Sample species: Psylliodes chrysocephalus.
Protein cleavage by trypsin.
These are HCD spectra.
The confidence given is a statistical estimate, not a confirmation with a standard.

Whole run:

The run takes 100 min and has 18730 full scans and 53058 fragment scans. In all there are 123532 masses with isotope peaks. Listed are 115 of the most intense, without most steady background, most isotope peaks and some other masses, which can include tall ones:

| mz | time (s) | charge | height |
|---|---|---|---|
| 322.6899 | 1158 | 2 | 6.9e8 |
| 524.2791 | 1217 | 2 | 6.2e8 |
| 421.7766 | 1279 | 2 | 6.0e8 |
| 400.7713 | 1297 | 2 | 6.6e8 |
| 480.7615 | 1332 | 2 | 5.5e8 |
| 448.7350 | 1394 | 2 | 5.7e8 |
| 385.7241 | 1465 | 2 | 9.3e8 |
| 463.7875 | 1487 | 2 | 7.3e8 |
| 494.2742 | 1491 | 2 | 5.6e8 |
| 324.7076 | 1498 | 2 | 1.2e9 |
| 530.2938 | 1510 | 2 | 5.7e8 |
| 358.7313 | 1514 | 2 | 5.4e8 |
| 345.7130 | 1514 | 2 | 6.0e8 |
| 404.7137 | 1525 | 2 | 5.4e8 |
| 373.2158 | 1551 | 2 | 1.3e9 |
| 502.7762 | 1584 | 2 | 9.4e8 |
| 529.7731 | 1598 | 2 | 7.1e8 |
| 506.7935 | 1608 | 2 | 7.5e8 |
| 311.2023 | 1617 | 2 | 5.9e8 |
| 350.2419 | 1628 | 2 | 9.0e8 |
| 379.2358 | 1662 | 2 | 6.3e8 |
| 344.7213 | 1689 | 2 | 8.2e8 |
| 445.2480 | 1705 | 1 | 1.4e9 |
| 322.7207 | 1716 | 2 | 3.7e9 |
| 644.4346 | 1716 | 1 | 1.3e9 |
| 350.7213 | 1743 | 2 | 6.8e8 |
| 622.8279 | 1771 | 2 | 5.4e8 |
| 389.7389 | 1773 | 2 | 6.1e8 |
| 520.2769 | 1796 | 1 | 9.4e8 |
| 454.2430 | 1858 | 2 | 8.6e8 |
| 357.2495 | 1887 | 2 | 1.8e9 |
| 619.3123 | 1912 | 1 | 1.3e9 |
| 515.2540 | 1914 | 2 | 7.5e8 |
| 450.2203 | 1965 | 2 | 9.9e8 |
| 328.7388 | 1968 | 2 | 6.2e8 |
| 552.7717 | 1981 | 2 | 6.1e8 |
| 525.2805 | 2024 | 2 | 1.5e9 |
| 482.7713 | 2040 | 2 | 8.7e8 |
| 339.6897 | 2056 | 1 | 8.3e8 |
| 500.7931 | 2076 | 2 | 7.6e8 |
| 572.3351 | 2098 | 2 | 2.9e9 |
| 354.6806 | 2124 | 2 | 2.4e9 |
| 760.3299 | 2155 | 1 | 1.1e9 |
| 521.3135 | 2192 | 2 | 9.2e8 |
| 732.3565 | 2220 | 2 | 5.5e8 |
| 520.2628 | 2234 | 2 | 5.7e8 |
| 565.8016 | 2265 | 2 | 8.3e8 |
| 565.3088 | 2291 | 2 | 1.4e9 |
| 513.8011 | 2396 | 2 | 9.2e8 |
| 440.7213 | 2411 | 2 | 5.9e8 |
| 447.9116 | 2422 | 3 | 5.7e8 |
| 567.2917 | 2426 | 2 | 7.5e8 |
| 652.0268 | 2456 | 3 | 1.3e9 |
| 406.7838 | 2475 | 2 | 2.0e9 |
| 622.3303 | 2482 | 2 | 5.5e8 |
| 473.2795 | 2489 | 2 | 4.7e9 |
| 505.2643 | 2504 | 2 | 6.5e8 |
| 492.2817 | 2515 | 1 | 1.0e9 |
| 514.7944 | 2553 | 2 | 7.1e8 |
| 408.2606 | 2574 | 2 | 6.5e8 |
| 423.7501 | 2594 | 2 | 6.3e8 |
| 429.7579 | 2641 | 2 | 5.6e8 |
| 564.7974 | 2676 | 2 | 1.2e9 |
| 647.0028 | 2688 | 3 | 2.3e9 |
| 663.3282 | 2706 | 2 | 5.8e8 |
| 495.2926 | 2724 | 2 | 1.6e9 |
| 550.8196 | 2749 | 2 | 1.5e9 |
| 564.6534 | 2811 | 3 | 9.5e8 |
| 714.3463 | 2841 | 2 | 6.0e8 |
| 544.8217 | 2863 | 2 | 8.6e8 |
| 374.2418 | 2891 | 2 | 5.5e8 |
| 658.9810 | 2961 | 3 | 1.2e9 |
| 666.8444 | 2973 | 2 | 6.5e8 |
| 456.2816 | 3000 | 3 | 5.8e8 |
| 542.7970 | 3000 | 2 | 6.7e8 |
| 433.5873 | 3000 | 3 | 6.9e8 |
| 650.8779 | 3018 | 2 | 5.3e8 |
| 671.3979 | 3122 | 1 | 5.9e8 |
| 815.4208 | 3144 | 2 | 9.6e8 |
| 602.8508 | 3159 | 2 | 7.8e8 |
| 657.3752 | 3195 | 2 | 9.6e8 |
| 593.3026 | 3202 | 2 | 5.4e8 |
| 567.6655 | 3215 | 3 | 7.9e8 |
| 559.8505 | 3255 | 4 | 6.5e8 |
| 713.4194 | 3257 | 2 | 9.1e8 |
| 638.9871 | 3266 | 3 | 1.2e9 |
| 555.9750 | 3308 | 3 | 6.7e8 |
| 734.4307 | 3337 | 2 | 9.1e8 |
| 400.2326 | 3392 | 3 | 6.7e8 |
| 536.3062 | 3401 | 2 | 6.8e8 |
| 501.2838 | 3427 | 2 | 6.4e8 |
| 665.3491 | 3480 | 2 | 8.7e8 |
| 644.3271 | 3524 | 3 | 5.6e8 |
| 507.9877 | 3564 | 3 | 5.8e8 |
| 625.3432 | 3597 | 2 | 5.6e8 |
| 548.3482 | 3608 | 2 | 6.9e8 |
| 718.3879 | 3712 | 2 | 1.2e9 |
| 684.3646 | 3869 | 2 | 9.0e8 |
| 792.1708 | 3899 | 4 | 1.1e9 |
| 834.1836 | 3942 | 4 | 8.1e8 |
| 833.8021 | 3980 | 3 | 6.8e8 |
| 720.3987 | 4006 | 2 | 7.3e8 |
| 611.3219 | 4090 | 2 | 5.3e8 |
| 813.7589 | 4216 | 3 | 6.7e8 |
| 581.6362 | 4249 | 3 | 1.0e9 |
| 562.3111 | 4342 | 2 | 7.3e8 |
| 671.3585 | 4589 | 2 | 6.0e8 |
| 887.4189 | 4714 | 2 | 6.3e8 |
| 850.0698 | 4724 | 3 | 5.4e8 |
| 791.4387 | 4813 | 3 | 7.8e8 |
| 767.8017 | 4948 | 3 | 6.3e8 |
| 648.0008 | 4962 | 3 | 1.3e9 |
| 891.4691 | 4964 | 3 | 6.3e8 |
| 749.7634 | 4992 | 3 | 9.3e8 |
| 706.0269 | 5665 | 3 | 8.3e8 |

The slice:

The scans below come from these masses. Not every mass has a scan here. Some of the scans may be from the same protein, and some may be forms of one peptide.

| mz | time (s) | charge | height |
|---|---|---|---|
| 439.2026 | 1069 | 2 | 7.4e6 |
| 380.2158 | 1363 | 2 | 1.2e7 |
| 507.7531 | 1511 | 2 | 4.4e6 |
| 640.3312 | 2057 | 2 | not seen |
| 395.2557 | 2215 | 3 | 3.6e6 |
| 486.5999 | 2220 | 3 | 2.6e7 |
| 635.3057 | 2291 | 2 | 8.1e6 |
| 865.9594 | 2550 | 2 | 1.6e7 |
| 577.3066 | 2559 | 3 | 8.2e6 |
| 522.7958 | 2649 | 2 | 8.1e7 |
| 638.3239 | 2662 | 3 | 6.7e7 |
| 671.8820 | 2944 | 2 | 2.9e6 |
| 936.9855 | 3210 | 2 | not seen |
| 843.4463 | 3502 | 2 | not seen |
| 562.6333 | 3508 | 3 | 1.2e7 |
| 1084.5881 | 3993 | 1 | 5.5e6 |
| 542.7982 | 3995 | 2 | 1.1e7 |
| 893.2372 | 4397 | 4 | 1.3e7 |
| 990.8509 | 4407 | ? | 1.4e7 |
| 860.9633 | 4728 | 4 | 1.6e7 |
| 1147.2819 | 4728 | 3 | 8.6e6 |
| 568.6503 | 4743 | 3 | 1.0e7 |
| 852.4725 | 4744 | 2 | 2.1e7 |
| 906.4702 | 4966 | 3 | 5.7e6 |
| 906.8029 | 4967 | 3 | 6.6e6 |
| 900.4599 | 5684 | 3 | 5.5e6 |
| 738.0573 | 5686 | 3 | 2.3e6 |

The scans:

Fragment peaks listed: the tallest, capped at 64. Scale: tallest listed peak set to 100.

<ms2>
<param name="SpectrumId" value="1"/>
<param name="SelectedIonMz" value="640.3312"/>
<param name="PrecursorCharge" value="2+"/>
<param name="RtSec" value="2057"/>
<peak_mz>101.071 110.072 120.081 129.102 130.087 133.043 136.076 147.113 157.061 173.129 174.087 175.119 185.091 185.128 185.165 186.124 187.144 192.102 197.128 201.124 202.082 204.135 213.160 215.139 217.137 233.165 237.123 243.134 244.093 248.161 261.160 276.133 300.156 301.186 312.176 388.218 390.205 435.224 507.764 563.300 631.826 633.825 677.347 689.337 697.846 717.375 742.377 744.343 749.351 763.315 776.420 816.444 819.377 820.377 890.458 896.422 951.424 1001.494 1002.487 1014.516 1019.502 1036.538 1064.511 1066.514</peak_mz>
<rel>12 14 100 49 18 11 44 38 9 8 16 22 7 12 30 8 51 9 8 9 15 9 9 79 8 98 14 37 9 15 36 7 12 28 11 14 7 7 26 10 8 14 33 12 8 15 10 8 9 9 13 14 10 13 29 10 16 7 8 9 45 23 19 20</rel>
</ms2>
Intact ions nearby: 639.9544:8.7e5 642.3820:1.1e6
Putative IDs: {"FLENVNSDITK": "99%"}
From: CRAL-TRIO domain-containing protein (PSYICH_LOCUS6836, A0A9P0CU28)
Marked peaks:
imm F	120.081
y1-H2O	129.102
y1-NH3	130.087
y1	147.113
a2	233.165
y2	248.161
b2	261.160
b3	390.205
y5	563.300
y6	677.347
y7	776.420
y8	890.458
y9-H2O	1001.494
y9	1019.502

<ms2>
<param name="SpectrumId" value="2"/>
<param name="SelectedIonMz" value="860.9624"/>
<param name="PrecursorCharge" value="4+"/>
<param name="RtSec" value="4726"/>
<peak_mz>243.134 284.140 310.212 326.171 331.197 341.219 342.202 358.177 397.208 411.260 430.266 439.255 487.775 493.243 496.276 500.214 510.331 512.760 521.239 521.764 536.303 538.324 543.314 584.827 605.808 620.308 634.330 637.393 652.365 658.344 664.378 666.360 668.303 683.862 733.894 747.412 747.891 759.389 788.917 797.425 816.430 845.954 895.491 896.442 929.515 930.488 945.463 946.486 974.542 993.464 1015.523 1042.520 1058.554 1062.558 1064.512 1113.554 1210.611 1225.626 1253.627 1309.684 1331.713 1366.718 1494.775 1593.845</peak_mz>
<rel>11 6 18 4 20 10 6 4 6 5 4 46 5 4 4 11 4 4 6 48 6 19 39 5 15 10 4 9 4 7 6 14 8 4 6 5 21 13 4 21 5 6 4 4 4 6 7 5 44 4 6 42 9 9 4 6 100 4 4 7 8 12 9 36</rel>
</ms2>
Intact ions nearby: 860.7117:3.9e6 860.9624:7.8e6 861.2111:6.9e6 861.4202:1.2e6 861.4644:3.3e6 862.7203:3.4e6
Putative IDs: {"NIIVSHPVNPPYYVPVIEVVPAPWTDPEVAK via the M+1 peak": "99%"}
From: 3-hydroxyacyl-CoA dehydrogenase (PSYICH_LOCUS10169, A0A9P0D389)
Marked peaks:
internal IE	243.134
internal PW	284.140
internal PVI	310.212
internal PEV	326.171
b3	341.219
internal VIE	342.202
internal PPY	358.177
internal PEVA	397.208
internal PVIE	439.255
b9^2	487.775
internal PWTD	500.214
y9-H2O^2	512.760
internal PPYY	521.239
y9^2	521.764
b10^2	536.303
internal PVIEV	538.324
y5	543.314
b11^2	584.827
y11^2	605.808
internal PPYYV	620.308
internal PVIEVV	637.393
y6	658.344
b6	664.378
b12^2	666.360
internal PAPWTD	668.303
b13^2	747.891
y7	759.389
b14-NH3^2	788.917
b14^2	797.425
b15^2	845.954
b16^2	895.491
y8	945.463
b9	974.542
y9	1042.520
y10	1113.554
y11	1210.611
y12	1309.684
b12	1331.713
b13	1494.775
b14	1593.845

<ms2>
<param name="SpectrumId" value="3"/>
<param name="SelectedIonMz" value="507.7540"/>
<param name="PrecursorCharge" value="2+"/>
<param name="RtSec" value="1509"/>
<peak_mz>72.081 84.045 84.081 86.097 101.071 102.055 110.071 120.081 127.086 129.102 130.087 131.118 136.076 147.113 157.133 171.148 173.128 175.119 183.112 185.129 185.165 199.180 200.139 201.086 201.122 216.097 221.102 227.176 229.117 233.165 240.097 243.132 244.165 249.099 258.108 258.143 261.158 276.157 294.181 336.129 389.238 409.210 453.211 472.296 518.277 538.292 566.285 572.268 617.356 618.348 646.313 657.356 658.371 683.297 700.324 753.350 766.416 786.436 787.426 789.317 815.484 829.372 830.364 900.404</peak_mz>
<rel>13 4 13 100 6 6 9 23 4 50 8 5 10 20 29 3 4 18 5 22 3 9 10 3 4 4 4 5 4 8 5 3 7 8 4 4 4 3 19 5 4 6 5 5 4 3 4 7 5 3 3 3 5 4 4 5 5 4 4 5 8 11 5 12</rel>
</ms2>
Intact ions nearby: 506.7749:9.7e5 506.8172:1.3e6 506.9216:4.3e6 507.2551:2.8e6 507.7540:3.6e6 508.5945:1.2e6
Putative IDs: {"LAEQYDFK via the M+1 peak": "90%", "[Gln->pyro-Glu]-QHSLIYDR": "5%"}
The fragments do not clearly separate these candidates.
From: Asparagine synthetase [glutamine-hydrolyzing] (PSYICH_LOCUS772, A0A9P0CJG6)
Marked peaks, assuming the first:
imm E-H2O	84.045
imm K-NH3	84.081
imm L/I	86.097
imm Q	101.071
imm E	102.055
imm F	120.081
y1-H2O	129.102
y1-NH3	130.087
imm Y	136.076
y1	147.113
a2	157.133
b2	185.129
internal AE	201.086
internal EQ-H2O	240.097
internal EQ	258.108
y2	294.181
y3	409.210
y4	572.268
y5-NH3	683.297
y5	700.324
y6	829.372
y7	900.404

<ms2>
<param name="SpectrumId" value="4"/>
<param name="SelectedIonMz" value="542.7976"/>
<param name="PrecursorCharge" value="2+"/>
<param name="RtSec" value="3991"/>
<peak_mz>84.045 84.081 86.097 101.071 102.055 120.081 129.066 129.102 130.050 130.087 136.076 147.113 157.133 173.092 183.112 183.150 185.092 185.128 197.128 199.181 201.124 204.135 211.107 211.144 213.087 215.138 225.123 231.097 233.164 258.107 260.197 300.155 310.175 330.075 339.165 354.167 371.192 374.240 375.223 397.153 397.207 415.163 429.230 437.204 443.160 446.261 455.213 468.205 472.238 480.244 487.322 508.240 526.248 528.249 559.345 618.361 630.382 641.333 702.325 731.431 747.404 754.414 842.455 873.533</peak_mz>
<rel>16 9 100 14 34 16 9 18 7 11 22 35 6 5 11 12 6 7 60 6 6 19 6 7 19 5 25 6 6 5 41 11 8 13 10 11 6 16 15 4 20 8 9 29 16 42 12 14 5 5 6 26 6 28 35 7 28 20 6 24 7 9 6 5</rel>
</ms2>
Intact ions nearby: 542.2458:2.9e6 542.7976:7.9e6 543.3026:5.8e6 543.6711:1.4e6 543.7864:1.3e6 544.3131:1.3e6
Putative IDs: {"[Gln->pyro-Glu]-QIETALADIK": "99%"}
From: 3-hydroxyacyl-CoA dehydrogenase (PSYICH_LOCUS10169, A0A9P0D389)
Marked peaks:
a1	84.045
imm K-NH3	84.081
imm L/I	86.097
imm Q	101.071
imm E	102.055
y1-H2O	129.102
y1-NH3	130.087
y1	147.113
internal AL-CO	157.133
internal TA	173.092
internal AL	185.128
a2	197.128
internal ET-H2O	213.087
b2	225.123
internal ET	231.097
y2	260.197
internal LAD	300.155
b3	354.167
internal ALAD	371.192
y3	375.223
y4-NH3	429.230
b4-H2O	437.204
y4	446.261
b4	455.213
b5-H2O	508.240
b5	526.248
y5	559.345
y6	630.382
y7	731.431
y8-H2O	842.455

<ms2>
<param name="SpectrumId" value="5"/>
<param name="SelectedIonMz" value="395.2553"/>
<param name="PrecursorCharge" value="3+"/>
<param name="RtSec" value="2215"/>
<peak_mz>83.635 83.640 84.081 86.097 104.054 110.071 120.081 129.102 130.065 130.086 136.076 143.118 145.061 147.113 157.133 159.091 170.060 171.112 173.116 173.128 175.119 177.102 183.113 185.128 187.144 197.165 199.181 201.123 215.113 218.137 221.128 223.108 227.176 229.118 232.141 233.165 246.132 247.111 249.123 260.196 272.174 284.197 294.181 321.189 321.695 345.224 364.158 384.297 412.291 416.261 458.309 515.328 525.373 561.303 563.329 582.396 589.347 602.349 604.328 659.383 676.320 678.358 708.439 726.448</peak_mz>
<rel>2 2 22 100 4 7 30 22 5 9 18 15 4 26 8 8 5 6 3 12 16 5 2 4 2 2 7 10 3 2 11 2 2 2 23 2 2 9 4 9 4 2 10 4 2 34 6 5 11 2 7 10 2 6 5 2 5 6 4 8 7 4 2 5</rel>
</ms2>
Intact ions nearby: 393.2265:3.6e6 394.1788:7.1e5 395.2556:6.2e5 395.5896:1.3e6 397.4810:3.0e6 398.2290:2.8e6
Putative IDs: {"KIGIIGSGLIGR": "99%"}
From: 3-hydroxyacyl-CoA dehydrogenase (PSYICH_LOCUS10169, A0A9P0D389)
Marked peaks:
imm K-NH3	84.081
imm L/I	86.097
y3^2	173.116
y1	175.119
y2-NH3	215.113
y2	232.141
internal IGI	284.197
y7-H2O^2	321.189
y3	345.224
a4	384.297
b4	412.291
y4	458.309
y5	515.328
b5	525.373
b6	582.396
y7	659.383
b8-H2O	708.439
b8	726.448

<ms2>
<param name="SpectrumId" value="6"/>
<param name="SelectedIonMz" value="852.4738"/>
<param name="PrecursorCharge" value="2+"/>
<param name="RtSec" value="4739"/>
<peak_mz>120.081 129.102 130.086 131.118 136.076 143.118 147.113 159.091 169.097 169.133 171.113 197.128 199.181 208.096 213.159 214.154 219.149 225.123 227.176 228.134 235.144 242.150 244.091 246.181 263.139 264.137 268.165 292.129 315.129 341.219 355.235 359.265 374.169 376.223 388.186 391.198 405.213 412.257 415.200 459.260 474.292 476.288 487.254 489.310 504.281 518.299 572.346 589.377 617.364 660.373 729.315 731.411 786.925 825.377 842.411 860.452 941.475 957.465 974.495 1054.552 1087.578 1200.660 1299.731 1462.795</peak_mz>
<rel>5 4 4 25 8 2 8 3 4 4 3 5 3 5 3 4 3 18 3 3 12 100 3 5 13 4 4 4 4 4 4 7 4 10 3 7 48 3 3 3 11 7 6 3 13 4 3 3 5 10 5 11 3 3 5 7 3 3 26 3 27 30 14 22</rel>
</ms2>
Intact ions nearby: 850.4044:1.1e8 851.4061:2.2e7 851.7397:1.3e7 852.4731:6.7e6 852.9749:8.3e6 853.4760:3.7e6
Putative IDs: {"LQYVLLNEAWDLVK": "99%"}
From: 3-hydroxyacyl-CoA dehydrogenase (PSYICH_LOCUS10169, A0A9P0D389)
Marked peaks:
y1-H2O	129.102
y1-NH3	130.086
imm Y	136.076
y1	147.113
imm W	159.091
internal LL-CO	199.181
internal VL	213.159
a2	214.154
b2-NH3	225.123
internal LL	227.176
internal LN	228.134
internal YV-CO	235.144
b2	242.150
internal NE	244.091
y2	246.181
internal YV	263.139
internal QY-CO	264.137
internal QY	292.129
internal NEA	315.129
internal LLN	341.219
y3	359.265
internal YVL	376.223
b3-NH3	388.186
internal QYV	391.198
b3	405.213
internal WDL	415.200
y4	474.292
a4	476.288
b4-NH3	487.254
internal YVLL	489.310
b4	504.281
b5	617.364
y5	660.373
y6	731.411
y13-H2O^2	786.925
y7	860.452
y8-NH3	957.465
y8	974.495
y9	1087.578
y10	1200.660
y11	1299.731
y12	1462.795

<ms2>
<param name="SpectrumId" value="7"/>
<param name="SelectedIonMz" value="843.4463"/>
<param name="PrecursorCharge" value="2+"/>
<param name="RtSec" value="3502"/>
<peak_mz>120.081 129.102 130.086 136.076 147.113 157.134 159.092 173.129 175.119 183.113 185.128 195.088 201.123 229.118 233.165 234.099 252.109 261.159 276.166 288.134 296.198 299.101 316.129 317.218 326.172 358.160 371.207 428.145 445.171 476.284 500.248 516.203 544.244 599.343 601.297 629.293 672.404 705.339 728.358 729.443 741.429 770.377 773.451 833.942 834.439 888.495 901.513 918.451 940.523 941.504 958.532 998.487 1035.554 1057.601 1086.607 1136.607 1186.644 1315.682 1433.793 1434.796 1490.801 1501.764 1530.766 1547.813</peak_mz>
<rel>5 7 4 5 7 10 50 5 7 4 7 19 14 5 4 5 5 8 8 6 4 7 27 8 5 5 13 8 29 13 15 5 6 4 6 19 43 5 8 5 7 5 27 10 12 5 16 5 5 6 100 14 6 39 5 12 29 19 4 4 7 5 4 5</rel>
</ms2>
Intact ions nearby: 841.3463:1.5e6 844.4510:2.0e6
Putative IDs: {"AIWEEVGQTPVSLTR": "99%"}
From: 3-hydroxyacyl-CoA dehydrogenase (PSYICH_LOCUS10169, A0A9P0D389)
Marked peaks:
a2	157.134
imm W	159.092
internal SL-CO	173.129
y1	175.119
internal SL-H2O	183.113
b2	185.128
internal SL	201.123
internal EV	229.118
y2	276.166
internal WE-CO	288.134
internal WE	316.129
internal EEV	358.160
b3	371.207
internal WEE	445.171
y4	476.284
b4	500.248
internal WEEV	544.244
a5	601.297
b5	629.293
y6	672.404
b6	728.358
y7	773.451
precursor-H2O^2	834.439
y8	901.513
y9-H2O	940.523
y9-NH3	941.504
y9	958.532
y10	1057.601
y11	1186.644
y12	1315.682
y13	1501.764

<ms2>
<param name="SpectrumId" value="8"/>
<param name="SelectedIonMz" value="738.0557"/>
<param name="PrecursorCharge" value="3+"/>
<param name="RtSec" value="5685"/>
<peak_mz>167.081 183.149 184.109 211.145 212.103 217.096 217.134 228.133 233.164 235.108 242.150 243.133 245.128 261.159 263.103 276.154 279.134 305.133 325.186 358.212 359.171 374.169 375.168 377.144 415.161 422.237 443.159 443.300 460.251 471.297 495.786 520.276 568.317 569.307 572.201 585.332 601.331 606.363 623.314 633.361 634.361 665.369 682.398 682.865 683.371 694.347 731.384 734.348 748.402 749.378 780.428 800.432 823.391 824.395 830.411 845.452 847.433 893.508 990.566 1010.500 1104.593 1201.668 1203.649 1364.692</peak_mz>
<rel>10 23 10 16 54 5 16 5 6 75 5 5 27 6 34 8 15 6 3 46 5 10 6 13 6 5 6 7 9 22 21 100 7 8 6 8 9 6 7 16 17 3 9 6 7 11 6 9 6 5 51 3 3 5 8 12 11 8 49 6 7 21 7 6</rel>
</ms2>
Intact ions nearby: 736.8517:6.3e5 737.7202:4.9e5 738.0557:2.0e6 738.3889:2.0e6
Putative IDs: {"DFNPFLLYPNPIFIPFEK via the M+1 peak": "99%"}
From: Sema domain-containing protein (PSYICH_LOCUS4639, A0A9P0G8B1)
Marked peaks:
internal PI-CO	183.149
internal NP-CO	184.109
internal PI	211.145
internal NP	212.103
internal PF-CO	217.134
internal FL-CO	233.164
a2	235.108
internal PF	245.128
internal FL	261.159
b2	263.103
y2	276.154
internal NPI	325.186
internal PFL	358.212
internal FNP	359.171
internal PFE	374.169
internal YPN	375.168
b3	377.144
internal PNPI	422.237
internal PFLL	471.297
y8^2	495.786
y4	520.276
internal PNPIF	569.307
y10^2	601.331
y5	633.361
internal PFLLY	634.361
y11^2	682.865
y11^2 isotope	683.371
b6	734.348
y6	780.428
b7-NH3	830.411
b7	847.433
y7	893.508
y8	990.566
b8	1010.500
y9	1104.593
y10	1201.668

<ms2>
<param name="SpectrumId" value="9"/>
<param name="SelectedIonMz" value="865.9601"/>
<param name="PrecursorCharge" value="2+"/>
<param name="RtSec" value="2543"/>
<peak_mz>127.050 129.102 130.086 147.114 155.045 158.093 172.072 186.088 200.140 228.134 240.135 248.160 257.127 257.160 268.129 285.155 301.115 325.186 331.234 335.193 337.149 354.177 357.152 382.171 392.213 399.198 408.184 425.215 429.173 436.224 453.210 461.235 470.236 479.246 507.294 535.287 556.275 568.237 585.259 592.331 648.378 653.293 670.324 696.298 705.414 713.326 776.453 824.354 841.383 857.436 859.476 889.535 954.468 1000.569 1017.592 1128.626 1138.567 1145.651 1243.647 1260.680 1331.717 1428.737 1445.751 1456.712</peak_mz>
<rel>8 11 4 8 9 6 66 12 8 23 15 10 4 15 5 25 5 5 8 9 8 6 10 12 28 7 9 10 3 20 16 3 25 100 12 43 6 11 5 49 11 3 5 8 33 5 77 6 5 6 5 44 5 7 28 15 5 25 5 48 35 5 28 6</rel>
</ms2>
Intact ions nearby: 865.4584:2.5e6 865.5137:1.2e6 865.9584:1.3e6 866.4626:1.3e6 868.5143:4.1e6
Putative IDs: {"GNINADQQIALISGSTK via the M+1 peak": "99%"}
From: 3-hydroxyacyl-CoA dehydrogenase (PSYICH_LOCUS10169, A0A9P0D389)
Marked peaks:
y1-H2O	129.102
y1-NH3	130.086
y1	147.114
b2-NH3	155.045
internal NA-CO	158.093
b2	172.072
internal NA	186.088
internal NI-CO	200.140
internal NI	228.134
y2	248.160
a3	257.160
b3-NH3	268.129
b3	285.155
internal NAD	301.115
y3	335.193
b4-NH3	382.171
y4	392.213
b4	399.198
internal NADQ	429.173
b5-NH3	453.210
y5-H2O	461.235
b5	470.236
y5	479.246
b6-NH3	568.237
b6	585.259
y6	592.331
b7-NH3	696.298
y7	705.414
b7	713.326
y8	776.453
b8-NH3	824.354
b8	841.383
y9	889.535
b9	954.468
y10-NH3	1000.569
y10	1017.592
y11-NH3	1128.626
y11	1145.651
y12-NH3	1243.647
y12	1260.680
y13	1331.717
y14-NH3	1428.737
y14	1445.751

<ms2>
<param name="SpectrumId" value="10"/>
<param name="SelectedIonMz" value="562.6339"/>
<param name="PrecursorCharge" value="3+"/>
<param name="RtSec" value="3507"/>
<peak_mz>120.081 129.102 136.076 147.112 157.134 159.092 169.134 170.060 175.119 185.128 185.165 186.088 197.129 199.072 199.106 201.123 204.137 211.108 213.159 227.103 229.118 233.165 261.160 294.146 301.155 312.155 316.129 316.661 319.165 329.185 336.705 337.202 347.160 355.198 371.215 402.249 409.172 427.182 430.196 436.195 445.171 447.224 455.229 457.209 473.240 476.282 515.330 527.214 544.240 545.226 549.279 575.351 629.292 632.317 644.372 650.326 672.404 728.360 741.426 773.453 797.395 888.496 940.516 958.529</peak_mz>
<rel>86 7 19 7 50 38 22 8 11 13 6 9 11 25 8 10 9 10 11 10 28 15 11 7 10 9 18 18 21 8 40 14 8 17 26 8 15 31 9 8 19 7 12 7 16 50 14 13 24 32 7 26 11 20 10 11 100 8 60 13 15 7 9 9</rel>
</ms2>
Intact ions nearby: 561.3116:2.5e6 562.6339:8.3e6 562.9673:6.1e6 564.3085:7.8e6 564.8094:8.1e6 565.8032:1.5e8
The same neutral mass as scan 7, in a different charge state and at about the same time. The peaks in common include that scan's b2, b5, b6, y1, y4, y6, y7 and y9.
Putative IDs: {"AIWEEVGQTPVSLTR": "99%"}
From: 3-hydroxyacyl-CoA dehydrogenase (PSYICH_LOCUS10169, A0A9P0D389)
Marked peaks:
a2	157.134
imm W	159.092
y1	175.119
b2	185.128
y6^2	336.705
internal WEE	445.171
y4	476.282
internal WEEV	544.240
y5	575.351
b5	629.292
y6	672.404
b6	728.360
y7	773.453
y9-H2O	940.516
y9	958.529

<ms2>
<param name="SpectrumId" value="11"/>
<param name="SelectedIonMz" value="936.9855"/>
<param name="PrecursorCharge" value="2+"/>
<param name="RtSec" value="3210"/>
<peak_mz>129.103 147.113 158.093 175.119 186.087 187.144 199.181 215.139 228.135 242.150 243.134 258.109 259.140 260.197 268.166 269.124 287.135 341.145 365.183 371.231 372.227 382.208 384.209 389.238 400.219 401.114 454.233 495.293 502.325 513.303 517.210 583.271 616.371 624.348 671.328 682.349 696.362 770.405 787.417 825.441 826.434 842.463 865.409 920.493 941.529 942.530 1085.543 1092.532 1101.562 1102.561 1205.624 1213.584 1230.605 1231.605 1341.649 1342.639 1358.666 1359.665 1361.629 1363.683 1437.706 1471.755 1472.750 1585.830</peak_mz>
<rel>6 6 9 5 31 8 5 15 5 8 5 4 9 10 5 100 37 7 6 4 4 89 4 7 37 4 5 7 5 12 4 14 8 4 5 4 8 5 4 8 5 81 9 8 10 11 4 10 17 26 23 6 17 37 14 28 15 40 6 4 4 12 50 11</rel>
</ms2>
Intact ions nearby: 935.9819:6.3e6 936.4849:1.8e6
Putative IDs: {"NATIIQEC[Carbamidomethyl]VPENLELK via the M+2 peak": "99%"}
From: 3-hydroxyacyl-CoA dehydrogenase (PSYICH_LOCUS10169, A0A9P0D389)
Marked peaks:
y1-H2O	129.103
y1	147.113
a2	158.093
b2	186.087
internal TI-CO	187.144
internal TI	215.139
internal NL	228.135
internal IQ	242.150
internal LE	243.134
internal QE	258.109
a3	259.140
y2	260.197
b3-H2O	269.124
b3	287.135
internal PEN	341.145
y3-H2O	371.231
a4	372.227
b4-H2O	382.208
y3	389.238
b4	400.219
internal PENL	454.233
b5-H2O	495.293
y4	502.325
b5	513.303
internal QEC[Carbamidomethyl]V	517.210
internal PENLE	583.271
y5	616.371
y11-NH3^2	671.328
internal PENLEL	696.362
b7	770.405
y7-NH3	825.441
y7	842.463
y8	941.529
y8 isotope	942.530
y9	1101.562
y9 isotope	1102.561
y10-NH3	1213.584
y10	1230.605
y10 isotope	1231.605
y11-NH3	1341.649
y11	1358.666
y11 isotope	1359.665
y12	1471.755
y12 isotope	1472.750

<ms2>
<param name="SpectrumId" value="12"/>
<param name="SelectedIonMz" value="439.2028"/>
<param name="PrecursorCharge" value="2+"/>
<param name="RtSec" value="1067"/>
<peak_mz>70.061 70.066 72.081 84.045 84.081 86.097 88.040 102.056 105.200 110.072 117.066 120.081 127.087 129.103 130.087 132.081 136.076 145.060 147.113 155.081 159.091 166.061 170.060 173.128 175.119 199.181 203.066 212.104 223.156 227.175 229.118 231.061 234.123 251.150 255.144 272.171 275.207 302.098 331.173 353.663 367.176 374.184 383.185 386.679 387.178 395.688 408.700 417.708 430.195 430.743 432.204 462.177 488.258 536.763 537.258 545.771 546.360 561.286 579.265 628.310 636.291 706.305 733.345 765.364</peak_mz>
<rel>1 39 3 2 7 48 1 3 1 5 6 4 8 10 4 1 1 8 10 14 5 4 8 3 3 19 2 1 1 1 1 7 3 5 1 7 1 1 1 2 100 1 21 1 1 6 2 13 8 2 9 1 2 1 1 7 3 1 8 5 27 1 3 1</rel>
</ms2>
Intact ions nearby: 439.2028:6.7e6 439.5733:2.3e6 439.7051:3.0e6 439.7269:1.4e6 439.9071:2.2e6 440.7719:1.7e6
Putative IDs: {"SGPGFC[Carbamidomethyl]PR": "99%"}
From: a variant or close relative of Sema domain-containing protein (PSYICH_LOCUS4639, A0A9P0G8B1)
Marked peaks:
imm P	70.066
a2	117.066
imm F	120.081
internal GP-CO	127.087
b2	145.060
internal GP	155.081
y1	175.119
internal GPG	212.104
y2-NH3	255.144
y2	272.171
y6^2	367.176
y7^2	395.688
precursor-H2O^2	430.195
y3	432.204
internal PGFC[Carbamidomethyl]	462.177
y4	579.265
y5	636.291
y6	733.345

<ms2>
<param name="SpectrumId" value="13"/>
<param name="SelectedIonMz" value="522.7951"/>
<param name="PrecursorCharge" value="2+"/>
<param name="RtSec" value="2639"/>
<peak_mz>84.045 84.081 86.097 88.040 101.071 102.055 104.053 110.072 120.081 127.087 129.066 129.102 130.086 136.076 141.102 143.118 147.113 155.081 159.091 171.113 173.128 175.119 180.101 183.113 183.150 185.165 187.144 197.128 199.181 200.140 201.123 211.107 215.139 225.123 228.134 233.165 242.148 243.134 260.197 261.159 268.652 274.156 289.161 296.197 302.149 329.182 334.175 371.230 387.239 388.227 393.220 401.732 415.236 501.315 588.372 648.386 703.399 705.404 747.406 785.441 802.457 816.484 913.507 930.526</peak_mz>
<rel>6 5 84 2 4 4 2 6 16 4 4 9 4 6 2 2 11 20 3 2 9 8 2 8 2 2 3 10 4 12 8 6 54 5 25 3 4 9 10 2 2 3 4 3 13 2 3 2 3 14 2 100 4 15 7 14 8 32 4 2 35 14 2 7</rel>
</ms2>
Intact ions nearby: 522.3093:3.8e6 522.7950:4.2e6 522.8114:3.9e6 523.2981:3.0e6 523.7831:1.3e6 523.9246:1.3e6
Putative IDs: {"EIPGFIVNR": "99%"}
From: 3-hydroxyacyl-CoA dehydrogenase (PSYICH_LOCUS10169, A0A9P0D389)
Marked peaks:
imm E-H2O	84.045
imm L/I	86.097
a1	102.055
imm F	120.081
internal PG-CO	127.087
internal PG	155.081
y1	175.119
a2	215.139
b2-H2O	225.123
internal FI-CO	233.165
b2	243.134
internal FI	261.159
y2	289.161
internal PGF	302.149
y3	388.227
y7-NH3^2	393.220
y7^2	401.732
internal IPGF	415.236
y4	501.315
y5	648.386
y6	705.404
y7	802.457
Apparently also in the isolation window: INLDSIQLK, 2+, precursor 522.31. Ions: y1 147.113, b2 228.134, y2 260.197, y5 588.372, y6 703.399, y7 816.484, y8 930.526

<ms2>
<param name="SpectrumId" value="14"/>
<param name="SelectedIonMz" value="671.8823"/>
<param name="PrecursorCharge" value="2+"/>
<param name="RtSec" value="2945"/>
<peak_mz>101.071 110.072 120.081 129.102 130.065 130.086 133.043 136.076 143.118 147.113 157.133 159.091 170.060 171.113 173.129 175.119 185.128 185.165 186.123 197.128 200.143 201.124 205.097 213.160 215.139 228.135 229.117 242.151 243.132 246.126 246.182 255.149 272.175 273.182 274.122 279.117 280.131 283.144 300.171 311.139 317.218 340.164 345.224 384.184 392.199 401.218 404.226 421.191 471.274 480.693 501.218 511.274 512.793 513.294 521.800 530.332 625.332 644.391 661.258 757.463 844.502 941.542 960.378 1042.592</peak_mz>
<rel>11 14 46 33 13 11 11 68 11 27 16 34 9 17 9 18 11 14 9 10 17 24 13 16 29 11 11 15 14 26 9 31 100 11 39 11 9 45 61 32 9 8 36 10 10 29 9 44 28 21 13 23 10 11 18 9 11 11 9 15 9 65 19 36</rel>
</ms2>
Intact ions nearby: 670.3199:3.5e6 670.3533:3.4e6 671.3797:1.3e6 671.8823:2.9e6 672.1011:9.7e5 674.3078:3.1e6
Putative IDs: {"WLTPSNINVAVK via the M+1 peak": "99%"}
From: CRAL-TRIO domain-containing protein (PSYICH_LOCUS6836, A0A9P0CU28)
Marked peaks:
y1-H2O	129.102
y1-NH3	130.086
y1	147.113
imm W	159.091
y2	246.182
a2	272.175
b2	300.171
y3	317.218
b3	401.218
y9^2	471.274
y10-H2O^2	512.793
y10-H2O^2 isotope	513.294
y10^2	521.800
y5	530.332
internal PSNINV	625.332
y7	757.463
y8	844.502
y9	941.542
y10	1042.592

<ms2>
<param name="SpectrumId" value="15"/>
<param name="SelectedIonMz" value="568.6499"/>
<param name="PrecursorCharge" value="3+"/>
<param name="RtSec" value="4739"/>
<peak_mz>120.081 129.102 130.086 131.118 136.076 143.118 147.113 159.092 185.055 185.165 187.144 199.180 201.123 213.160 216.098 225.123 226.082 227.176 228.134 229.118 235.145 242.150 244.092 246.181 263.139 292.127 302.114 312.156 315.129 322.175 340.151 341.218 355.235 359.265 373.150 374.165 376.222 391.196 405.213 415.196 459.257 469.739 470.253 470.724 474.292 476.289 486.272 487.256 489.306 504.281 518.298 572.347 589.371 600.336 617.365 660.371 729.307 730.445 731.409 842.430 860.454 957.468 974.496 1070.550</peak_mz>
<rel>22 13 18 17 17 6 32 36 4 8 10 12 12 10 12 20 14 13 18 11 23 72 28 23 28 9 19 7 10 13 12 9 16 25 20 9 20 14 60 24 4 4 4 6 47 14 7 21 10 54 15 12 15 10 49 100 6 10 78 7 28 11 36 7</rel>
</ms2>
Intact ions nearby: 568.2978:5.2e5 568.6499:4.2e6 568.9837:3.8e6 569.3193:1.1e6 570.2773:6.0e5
The same neutral mass as scan 6, at another charge and at about the same time. The peaks in common include that scan's y1, y2, y3, y4, y5, y6, y7 and y8.
Putative IDs: {"LQYVLLNEAWDLVK": "99%"}
From: 3-hydroxyacyl-CoA dehydrogenase (PSYICH_LOCUS10169, A0A9P0D389)
Marked peaks:
y1-H2O	129.102
y1-NH3	130.086
imm Y	136.076
y1	147.113
imm W	159.092
internal VL-CO	185.165
internal LL-CO	199.180
internal DL-CO	201.123
internal VL	213.160
internal NE-CO	216.098
b2-NH3	225.123
internal NE-H2O	226.082
internal LL	227.176
internal LN	228.134
internal DL	229.118
internal YV-CO	235.145
b2	242.150
internal NE	244.092
y2	246.181
internal YV	263.139
internal QY	292.127
internal WD	302.114
internal NEA	315.129
y5-NH3^2	322.175
internal LLN	341.218
y3	359.265
internal AWD	373.150
internal YVL	376.222
internal QYV	391.196
b3	405.213
internal WDL	415.196
y4	474.292
a4	476.289
b4-H2O	486.272
b4-NH3	487.256
internal YVLL	489.306
b4	504.281
a5	589.371
b5-NH3	600.336
b5	617.365
y5	660.371
b6	730.445
y6	731.409
y7	860.454
y8-NH3	957.468
y8	974.496
y9-NH3	1070.550

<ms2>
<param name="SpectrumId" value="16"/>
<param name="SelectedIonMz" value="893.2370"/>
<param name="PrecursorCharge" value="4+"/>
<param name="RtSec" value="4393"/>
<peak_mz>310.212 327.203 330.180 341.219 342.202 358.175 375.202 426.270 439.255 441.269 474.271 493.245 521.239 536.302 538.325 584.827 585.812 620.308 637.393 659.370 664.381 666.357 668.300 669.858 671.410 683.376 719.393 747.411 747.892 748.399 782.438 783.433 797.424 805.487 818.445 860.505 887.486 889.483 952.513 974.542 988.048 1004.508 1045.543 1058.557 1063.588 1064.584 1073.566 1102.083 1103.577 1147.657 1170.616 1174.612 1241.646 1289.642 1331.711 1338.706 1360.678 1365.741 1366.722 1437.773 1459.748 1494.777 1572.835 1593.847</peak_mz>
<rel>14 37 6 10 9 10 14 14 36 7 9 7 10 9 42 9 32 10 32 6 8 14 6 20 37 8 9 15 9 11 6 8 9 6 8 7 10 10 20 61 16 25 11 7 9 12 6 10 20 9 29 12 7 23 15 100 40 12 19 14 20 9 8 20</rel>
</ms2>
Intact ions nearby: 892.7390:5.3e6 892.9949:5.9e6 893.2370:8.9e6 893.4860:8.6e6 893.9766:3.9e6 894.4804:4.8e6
Putative IDs: {"NIIVSHPVNPPYYVPVIEVVPAPWTDPEVAKK via the M+2 peak": "99%"}
From: 3-hydroxyacyl-CoA dehydrogenase (PSYICH_LOCUS10169, A0A9P0D389)
Marked peaks:
internal PVI	310.212
y6-H2O^2	327.203
b3	341.219
internal VIE	342.202
internal PPY	358.175
internal PVIE	439.255
internal VIEV	441.269
internal PPYY	521.239
b10^2	536.302
internal PVIEV	538.325
b11^2	584.827
y10^2	585.812
internal PPYYV	620.308
internal PVIEVV	637.393
b6	664.381
b12^2	666.357
y12^2	669.858
y6	671.410
y13^2	719.393
b13^2	747.892
b13^2 isotope	748.399
b14^2	797.424
b8	860.505
y8	887.486
b9	974.542
y18^2	988.048
y9	1073.566
y10	1170.616
y11	1241.646
b12	1331.711
y12	1338.706
y13	1437.773
b13	1494.777
b14	1593.847

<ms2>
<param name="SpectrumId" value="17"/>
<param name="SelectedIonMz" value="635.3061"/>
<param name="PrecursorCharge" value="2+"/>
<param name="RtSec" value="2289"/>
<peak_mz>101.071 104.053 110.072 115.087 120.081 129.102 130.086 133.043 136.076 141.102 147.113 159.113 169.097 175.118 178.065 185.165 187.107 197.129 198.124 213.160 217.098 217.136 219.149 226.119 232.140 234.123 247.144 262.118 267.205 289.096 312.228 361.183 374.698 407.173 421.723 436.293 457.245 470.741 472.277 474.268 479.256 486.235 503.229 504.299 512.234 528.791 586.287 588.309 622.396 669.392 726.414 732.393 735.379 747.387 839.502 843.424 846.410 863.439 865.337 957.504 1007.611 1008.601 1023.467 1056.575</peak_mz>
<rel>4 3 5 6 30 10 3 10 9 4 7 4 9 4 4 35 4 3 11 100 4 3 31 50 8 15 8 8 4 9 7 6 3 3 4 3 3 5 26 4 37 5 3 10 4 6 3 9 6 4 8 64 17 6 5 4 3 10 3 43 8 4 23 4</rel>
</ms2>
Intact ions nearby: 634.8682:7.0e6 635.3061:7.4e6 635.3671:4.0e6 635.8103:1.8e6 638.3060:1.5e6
Putative IDs: {"FVC[Carbamidomethyl]QFNIEGR": "99%"}
From: Sema domain-containing protein (PSYICH_LOCUS4639, A0A9P0G8B1)
Marked peaks:
imm Q	101.071
imm F	120.081
imm C(cam)	133.043
y1	175.118
a2	219.149
y2	232.140
b2	247.144
y3	361.183
b3	407.173
y4-NH3	457.245
y4	474.268
y8-H2O^2	503.229
y8^2	512.234
y5	588.309
y6	735.379
y7-NH3	846.410
y7	863.439
y8	1023.467

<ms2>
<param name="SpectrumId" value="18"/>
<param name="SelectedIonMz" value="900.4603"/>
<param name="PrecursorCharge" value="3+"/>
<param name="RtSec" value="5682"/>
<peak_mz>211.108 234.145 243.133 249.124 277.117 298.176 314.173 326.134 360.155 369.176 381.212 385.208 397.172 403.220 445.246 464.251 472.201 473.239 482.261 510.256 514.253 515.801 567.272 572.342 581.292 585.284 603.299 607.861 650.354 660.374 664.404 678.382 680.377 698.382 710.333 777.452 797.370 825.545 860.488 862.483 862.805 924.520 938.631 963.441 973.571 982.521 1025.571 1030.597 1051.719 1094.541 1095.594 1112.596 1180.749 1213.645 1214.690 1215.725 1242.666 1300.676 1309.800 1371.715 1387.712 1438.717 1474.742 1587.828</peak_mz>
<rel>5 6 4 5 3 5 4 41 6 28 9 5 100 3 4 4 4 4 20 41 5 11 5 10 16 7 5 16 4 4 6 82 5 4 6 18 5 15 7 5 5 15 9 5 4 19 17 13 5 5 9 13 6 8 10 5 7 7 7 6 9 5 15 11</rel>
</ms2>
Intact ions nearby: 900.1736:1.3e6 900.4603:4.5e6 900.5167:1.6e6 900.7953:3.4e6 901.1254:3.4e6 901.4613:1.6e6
Putative IDs: {"[Gln->pyro-Glu]-QVDAIAESTTILSSSTSTFVPSLFSK": "99%"}
From: 3-hydroxyacyl-CoA dehydrogenase (PSYICH_LOCUS10169, A0A9P0D389)
Marked peaks:
b2	211.108
y2	234.145
internal TF	249.124
internal PSL	298.176
internal IAE	314.173
b3	326.134
a4	369.176
y3	381.212
internal AIAE	385.208
b4	397.172
internal STTI	403.220
internal TFVP	445.246
a5	482.261
b5	510.256
b6	581.292
y6-H2O	660.374
y6	678.382
b7	710.333
y7	777.452
b8	797.370
y8	924.520
y9	1025.571
b11-H2O	1094.541
y10	1112.596
y11	1213.645
y12	1300.676
y13	1387.712
y14	1474.742
y15	1587.828
Apparently also in the isolation window: IPGPDGLPIIGLALEFIGSSSEIFKK, 3+, precursor 900.17. Ions: b7 650.354, y5 664.404, b9 860.488, b10 973.571, y9 982.521, b11 1030.597, y11 1242.666, y12 1371.715

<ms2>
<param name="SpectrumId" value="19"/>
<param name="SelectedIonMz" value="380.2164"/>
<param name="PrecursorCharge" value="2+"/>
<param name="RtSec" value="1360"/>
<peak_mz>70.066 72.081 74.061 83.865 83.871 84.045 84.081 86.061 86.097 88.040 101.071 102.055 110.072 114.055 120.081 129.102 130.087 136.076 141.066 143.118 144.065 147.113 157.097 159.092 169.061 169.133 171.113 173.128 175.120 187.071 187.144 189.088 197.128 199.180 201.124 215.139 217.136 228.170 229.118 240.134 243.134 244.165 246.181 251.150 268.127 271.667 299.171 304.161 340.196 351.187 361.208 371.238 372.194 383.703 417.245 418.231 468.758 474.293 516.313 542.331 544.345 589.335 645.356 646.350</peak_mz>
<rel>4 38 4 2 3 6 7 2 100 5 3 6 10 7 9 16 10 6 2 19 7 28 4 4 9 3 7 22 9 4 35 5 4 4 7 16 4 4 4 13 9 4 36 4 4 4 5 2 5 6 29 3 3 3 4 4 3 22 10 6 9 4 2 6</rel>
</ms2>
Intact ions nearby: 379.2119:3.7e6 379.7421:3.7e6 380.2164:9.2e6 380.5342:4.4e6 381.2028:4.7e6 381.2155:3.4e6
Putative IDs: {"EGVLDVK": "99%"}
From: 3-hydroxyacyl-CoA dehydrogenase (PSYICH_LOCUS10169, A0A9P0D389)
Marked peaks:
imm V	72.081
imm E-H2O	84.045
imm K-NH3	84.081
imm L/I	86.097
imm D	88.040
a1	102.055
y1-H2O	129.102
y1-NH3	130.087
y1	147.113
internal GV	157.097
b2-H2O	169.061
b2	187.071
internal LD-CO	201.124
y2-H2O	228.170
internal LD	229.118
y2	246.181
b3-H2O	268.127
y3	361.208
y4	474.293

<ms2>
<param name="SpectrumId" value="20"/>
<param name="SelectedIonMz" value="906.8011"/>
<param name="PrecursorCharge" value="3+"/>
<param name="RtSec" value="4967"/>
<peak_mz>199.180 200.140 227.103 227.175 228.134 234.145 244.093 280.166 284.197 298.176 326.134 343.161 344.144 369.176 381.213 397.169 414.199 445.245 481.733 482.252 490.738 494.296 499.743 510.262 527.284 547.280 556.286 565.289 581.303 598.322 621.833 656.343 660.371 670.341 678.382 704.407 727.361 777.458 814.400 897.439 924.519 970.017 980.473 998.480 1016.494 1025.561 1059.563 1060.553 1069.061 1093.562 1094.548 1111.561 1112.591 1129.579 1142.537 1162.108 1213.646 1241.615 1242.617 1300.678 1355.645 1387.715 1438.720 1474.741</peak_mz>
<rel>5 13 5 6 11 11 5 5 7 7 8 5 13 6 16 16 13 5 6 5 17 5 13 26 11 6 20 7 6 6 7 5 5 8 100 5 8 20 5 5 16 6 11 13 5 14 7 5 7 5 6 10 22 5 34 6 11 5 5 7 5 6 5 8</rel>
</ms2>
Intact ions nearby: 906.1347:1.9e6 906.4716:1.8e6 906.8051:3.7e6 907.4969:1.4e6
Putative IDs: {"QVDAIAESTTILSSSTSTFVPSLFSK via the M+2 peak": "99%"}
From: 3-hydroxyacyl-CoA dehydrogenase (PSYICH_LOCUS10169, A0A9P0D389)
Marked peaks:
internal IL-CO	199.180
a2	200.140
internal IL	227.175
b2	228.134
y2	234.145
internal PSL-H2O	280.166
internal PSL	298.176
b3-NH3	326.134
b3	343.161
y3	381.213
b4-NH3	397.169
b4	414.199
internal TFVP	445.245
y4	494.296
b5-NH3	510.262
b5	527.284
b6	598.322
y6-H2O	660.371
y6	678.382
b7	727.361
y7	777.458
b8	814.400
b9-H2O	897.439
y8	924.519
b10-H2O	998.480
b10	1016.494
y9	1025.561
b11-H2O	1111.561
y10	1112.591
b11	1129.579
y11	1213.646
y12	1300.678
y13	1387.715
y14	1474.741

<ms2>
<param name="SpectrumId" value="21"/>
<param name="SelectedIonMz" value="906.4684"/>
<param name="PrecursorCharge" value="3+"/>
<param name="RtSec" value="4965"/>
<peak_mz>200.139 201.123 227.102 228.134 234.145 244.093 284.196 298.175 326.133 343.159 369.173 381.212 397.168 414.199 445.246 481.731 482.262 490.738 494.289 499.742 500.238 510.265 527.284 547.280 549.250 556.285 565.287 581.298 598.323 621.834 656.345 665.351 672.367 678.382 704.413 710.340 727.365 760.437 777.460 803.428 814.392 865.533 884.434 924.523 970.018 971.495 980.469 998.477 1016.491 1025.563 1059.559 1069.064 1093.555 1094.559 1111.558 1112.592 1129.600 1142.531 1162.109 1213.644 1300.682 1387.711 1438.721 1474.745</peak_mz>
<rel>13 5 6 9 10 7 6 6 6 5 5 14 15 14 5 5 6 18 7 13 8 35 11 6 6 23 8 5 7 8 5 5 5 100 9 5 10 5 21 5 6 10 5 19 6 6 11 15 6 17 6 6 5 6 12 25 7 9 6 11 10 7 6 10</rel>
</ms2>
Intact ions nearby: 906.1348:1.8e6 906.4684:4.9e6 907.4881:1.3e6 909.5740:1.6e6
Putative IDs: {"QVDAIAESTTILSSSTSTFVPSLFSK via the M+1 peak": "99%"}
From: 3-hydroxyacyl-CoA dehydrogenase (PSYICH_LOCUS10169, A0A9P0D389)
Marked peaks:
a2	200.139
internal LS	201.123
b2	228.134
y2	234.145
internal PSL	298.175
b3-NH3	326.133
b3	343.159
y3	381.212
b4-NH3	397.168
b4	414.199
internal TFVP	445.246
y4	494.289
b5-NH3	510.265
b5	527.284
b6-NH3	581.298
b6	598.323
y6	678.382
b7-NH3	710.340
b7	727.365
y7-NH3	760.437
y7	777.460
b8	814.392
y8	924.523
b10-H2O	998.477
b10	1016.491
y9	1025.563
b11-H2O	1111.558
y10	1112.592
y11	1213.644
y12	1300.682
y13	1387.711
y14	1474.745

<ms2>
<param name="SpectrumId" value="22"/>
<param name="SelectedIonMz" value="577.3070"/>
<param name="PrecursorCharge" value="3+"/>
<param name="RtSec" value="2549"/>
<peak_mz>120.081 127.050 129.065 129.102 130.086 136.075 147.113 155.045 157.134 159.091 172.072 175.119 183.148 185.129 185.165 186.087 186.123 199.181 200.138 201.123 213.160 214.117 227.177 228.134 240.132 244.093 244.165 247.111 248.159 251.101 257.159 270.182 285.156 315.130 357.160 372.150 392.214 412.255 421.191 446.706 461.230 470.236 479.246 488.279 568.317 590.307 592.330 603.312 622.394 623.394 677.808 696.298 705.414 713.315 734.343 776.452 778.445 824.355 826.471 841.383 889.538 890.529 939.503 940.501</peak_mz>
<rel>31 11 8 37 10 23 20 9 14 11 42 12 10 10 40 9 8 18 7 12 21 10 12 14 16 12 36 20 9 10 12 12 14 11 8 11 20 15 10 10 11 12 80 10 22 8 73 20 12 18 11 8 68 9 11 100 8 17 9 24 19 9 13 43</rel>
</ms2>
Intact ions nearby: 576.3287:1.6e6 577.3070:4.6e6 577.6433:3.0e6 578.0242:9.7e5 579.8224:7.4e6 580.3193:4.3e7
Putative IDs: {"GNINADQQIALISGSTK": "99%"}
From: 3-hydroxyacyl-CoA dehydrogenase (PSYICH_LOCUS10169, A0A9P0D389)
Marked peaks:
y1-H2O	129.102
y1-NH3	130.086
y1	147.113
b2-NH3	155.045
internal IA-CO	157.134
b2	172.072
internal IA	185.129
internal NA	186.087
internal LI-CO	199.181
internal NI-CO	200.138
internal IS	201.123
internal LI	227.177
internal NI	228.134
internal DQ	244.093
y2	248.159
a3	257.159
b3	285.156
internal ADQ	315.130
internal DQQ	372.150
y4	392.214
b5	470.236
y5	479.246
y6	592.330
b7-NH3	696.298
y7	705.414
b7	713.315
y8	776.452
b8-NH3	824.355
b8	841.383
y9	889.538
Apparently also in the isolation window: VLGMEPLPAPK, 2+, precursor 576.33. Ions: b2 213.160, y2 244.165, b3 270.182, y4 412.255, y6 622.394, y9 939.503

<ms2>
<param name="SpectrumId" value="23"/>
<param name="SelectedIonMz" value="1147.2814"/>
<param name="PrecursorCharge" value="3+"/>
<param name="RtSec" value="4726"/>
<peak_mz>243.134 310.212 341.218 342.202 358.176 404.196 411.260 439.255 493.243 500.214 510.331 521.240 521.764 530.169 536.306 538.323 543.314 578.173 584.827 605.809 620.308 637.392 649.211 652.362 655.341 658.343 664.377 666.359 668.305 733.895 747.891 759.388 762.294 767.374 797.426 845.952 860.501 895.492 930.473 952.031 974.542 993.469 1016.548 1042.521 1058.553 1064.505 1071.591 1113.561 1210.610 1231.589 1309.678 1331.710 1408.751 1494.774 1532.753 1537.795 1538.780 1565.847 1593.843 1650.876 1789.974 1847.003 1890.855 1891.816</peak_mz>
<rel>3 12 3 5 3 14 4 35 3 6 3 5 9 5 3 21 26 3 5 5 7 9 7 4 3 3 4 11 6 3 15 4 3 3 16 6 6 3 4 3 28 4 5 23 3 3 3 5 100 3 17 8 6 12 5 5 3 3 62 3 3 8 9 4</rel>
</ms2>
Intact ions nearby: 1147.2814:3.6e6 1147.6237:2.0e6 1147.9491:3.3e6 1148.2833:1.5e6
Putative IDs: {"NIIVSHPVNPPYYVPVIEVVPAPWTDPEVAK": "99%"}
From: 3-hydroxyacyl-CoA dehydrogenase (PSYICH_LOCUS10169, A0A9P0D389)
Marked peaks:
internal IE	243.134
internal PVI	310.212
b3	341.218
internal VIE	342.202
internal PPY	358.176
internal PVIE	439.255
internal PWTD	500.214
internal PPYY	521.240
y9^2	521.764
b10^2	536.306
internal PVIEV	538.323
y5	543.314
b11^2	584.827
y11^2	605.809
internal PPYYV	620.308
internal PVIEVV	637.392
y12^2	655.341
y6	658.343
b6	664.377
b12^2	666.359
internal PAPWTD	668.305
b13^2	747.891
y7	759.388
b14^2	797.426
b15^2	845.952
b8	860.501
b16^2	895.492
b17^2	952.031
b9	974.542
b18^2	1016.548
y9	1042.521
b10	1071.591
y10	1113.561
y11	1210.610
y12	1309.678
b12	1331.710
y13	1408.751
b13	1494.774
y14	1537.795
a14	1565.847
b14	1593.843
y15	1650.876
b16	1789.974
y17	1847.003

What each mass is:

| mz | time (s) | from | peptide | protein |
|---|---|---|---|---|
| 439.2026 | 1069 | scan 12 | SGPGFC[Carbamidomethyl]PR | a variant or close relative of Sema domain-containing protein (A0A9P0G8B1) |
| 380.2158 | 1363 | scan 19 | EGVLDVK | 3-hydroxyacyl-CoA dehydrogenase (A0A9P0D389) |
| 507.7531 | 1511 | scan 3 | LAEQYDFK via the M+1 peak | Asparagine synthetase [glutamine-hydrolyzing] (A0A9P0CJG6) |
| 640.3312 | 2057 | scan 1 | FLENVNSDITK | CRAL-TRIO domain-containing protein (A0A9P0CU28) |
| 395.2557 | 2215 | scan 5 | KIGIIGSGLIGR | 3-hydroxyacyl-CoA dehydrogenase (A0A9P0D389) |
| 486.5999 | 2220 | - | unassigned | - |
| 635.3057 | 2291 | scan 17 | FVC[Carbamidomethyl]QFNIEGR | Sema domain-containing protein (A0A9P0G8B1) |
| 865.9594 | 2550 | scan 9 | GNINADQQIALISGSTK via the M+1 peak | 3-hydroxyacyl-CoA dehydrogenase (A0A9P0D389) |
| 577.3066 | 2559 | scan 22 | GNINADQQIALISGSTK | 3-hydroxyacyl-CoA dehydrogenase (A0A9P0D389) |
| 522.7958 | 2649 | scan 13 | EIPGFIVNR | 3-hydroxyacyl-CoA dehydrogenase (A0A9P0D389) |
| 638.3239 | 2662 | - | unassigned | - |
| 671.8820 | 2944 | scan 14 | WLTPSNINVAVK via the M+1 peak | CRAL-TRIO domain-containing protein (A0A9P0CU28) |
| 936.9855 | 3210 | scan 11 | NATIIQEC[Carbamidomethyl]VPENLELK via the M+2 peak | 3-hydroxyacyl-CoA dehydrogenase (A0A9P0D389) |
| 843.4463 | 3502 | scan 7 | AIWEEVGQTPVSLTR | 3-hydroxyacyl-CoA dehydrogenase (A0A9P0D389) |
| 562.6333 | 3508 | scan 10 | AIWEEVGQTPVSLTR | 3-hydroxyacyl-CoA dehydrogenase (A0A9P0D389) |
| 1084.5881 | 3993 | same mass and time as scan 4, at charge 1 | [Gln->pyro-Glu]-QIETALADIK | 3-hydroxyacyl-CoA dehydrogenase (A0A9P0D389) |
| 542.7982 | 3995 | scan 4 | [Gln->pyro-Glu]-QIETALADIK | 3-hydroxyacyl-CoA dehydrogenase (A0A9P0D389) |
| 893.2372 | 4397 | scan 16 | NIIVSHPVNPPYYVPVIEVVPAPWTDPEVAKK via the M+2 peak | 3-hydroxyacyl-CoA dehydrogenase (A0A9P0D389) |
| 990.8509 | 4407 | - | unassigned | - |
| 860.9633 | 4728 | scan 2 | NIIVSHPVNPPYYVPVIEVVPAPWTDPEVAK via the M+1 peak | 3-hydroxyacyl-CoA dehydrogenase (A0A9P0D389) |
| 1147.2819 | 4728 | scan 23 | NIIVSHPVNPPYYVPVIEVVPAPWTDPEVAK | 3-hydroxyacyl-CoA dehydrogenase (A0A9P0D389) |
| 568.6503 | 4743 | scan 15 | LQYVLLNEAWDLVK | 3-hydroxyacyl-CoA dehydrogenase (A0A9P0D389) |
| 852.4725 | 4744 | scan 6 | LQYVLLNEAWDLVK | 3-hydroxyacyl-CoA dehydrogenase (A0A9P0D389) |
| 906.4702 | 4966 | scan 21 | QVDAIAESTTILSSSTSTFVPSLFSK via the M+1 peak | 3-hydroxyacyl-CoA dehydrogenase (A0A9P0D389) |
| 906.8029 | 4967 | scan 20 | QVDAIAESTTILSSSTSTFVPSLFSK via the M+2 peak | 3-hydroxyacyl-CoA dehydrogenase (A0A9P0D389) |
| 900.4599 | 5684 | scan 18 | [Gln->pyro-Glu]-QVDAIAESTTILSSSTSTFVPSLFSK | 3-hydroxyacyl-CoA dehydrogenase (A0A9P0D389) |
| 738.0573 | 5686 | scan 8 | DFNPFLLYPNPIFIPFEK via the M+1 peak | Sema domain-containing protein (A0A9P0G8B1) |

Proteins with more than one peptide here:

- Scans 1 and 14: 2 peptides of CRAL-TRIO domain-containing protein (PSYICH_LOCUS6836, A0A9P0CU28). These scans cover residues 160-171 and 267-277 of its 279 residues.
- Scans 2, 4, 5, 6, 7, 9, 10, 11, 13, 15, 16, 18, 19, 20, 21, 22 and 23: 11 peptides of 3-hydroxyacyl-CoA dehydrogenase (PSYICH_LOCUS10169, A0A9P0D389). These scans cover residues 5-16, 38-47, 61-77, 84-99, 105-130, 137-168 and 171-215 of its 315 residues.
- Scans 8, 12 and 17: 3 peptides of Sema domain-containing protein (PSYICH_LOCUS4639, A0A9P0G8B1) or of its close relatives.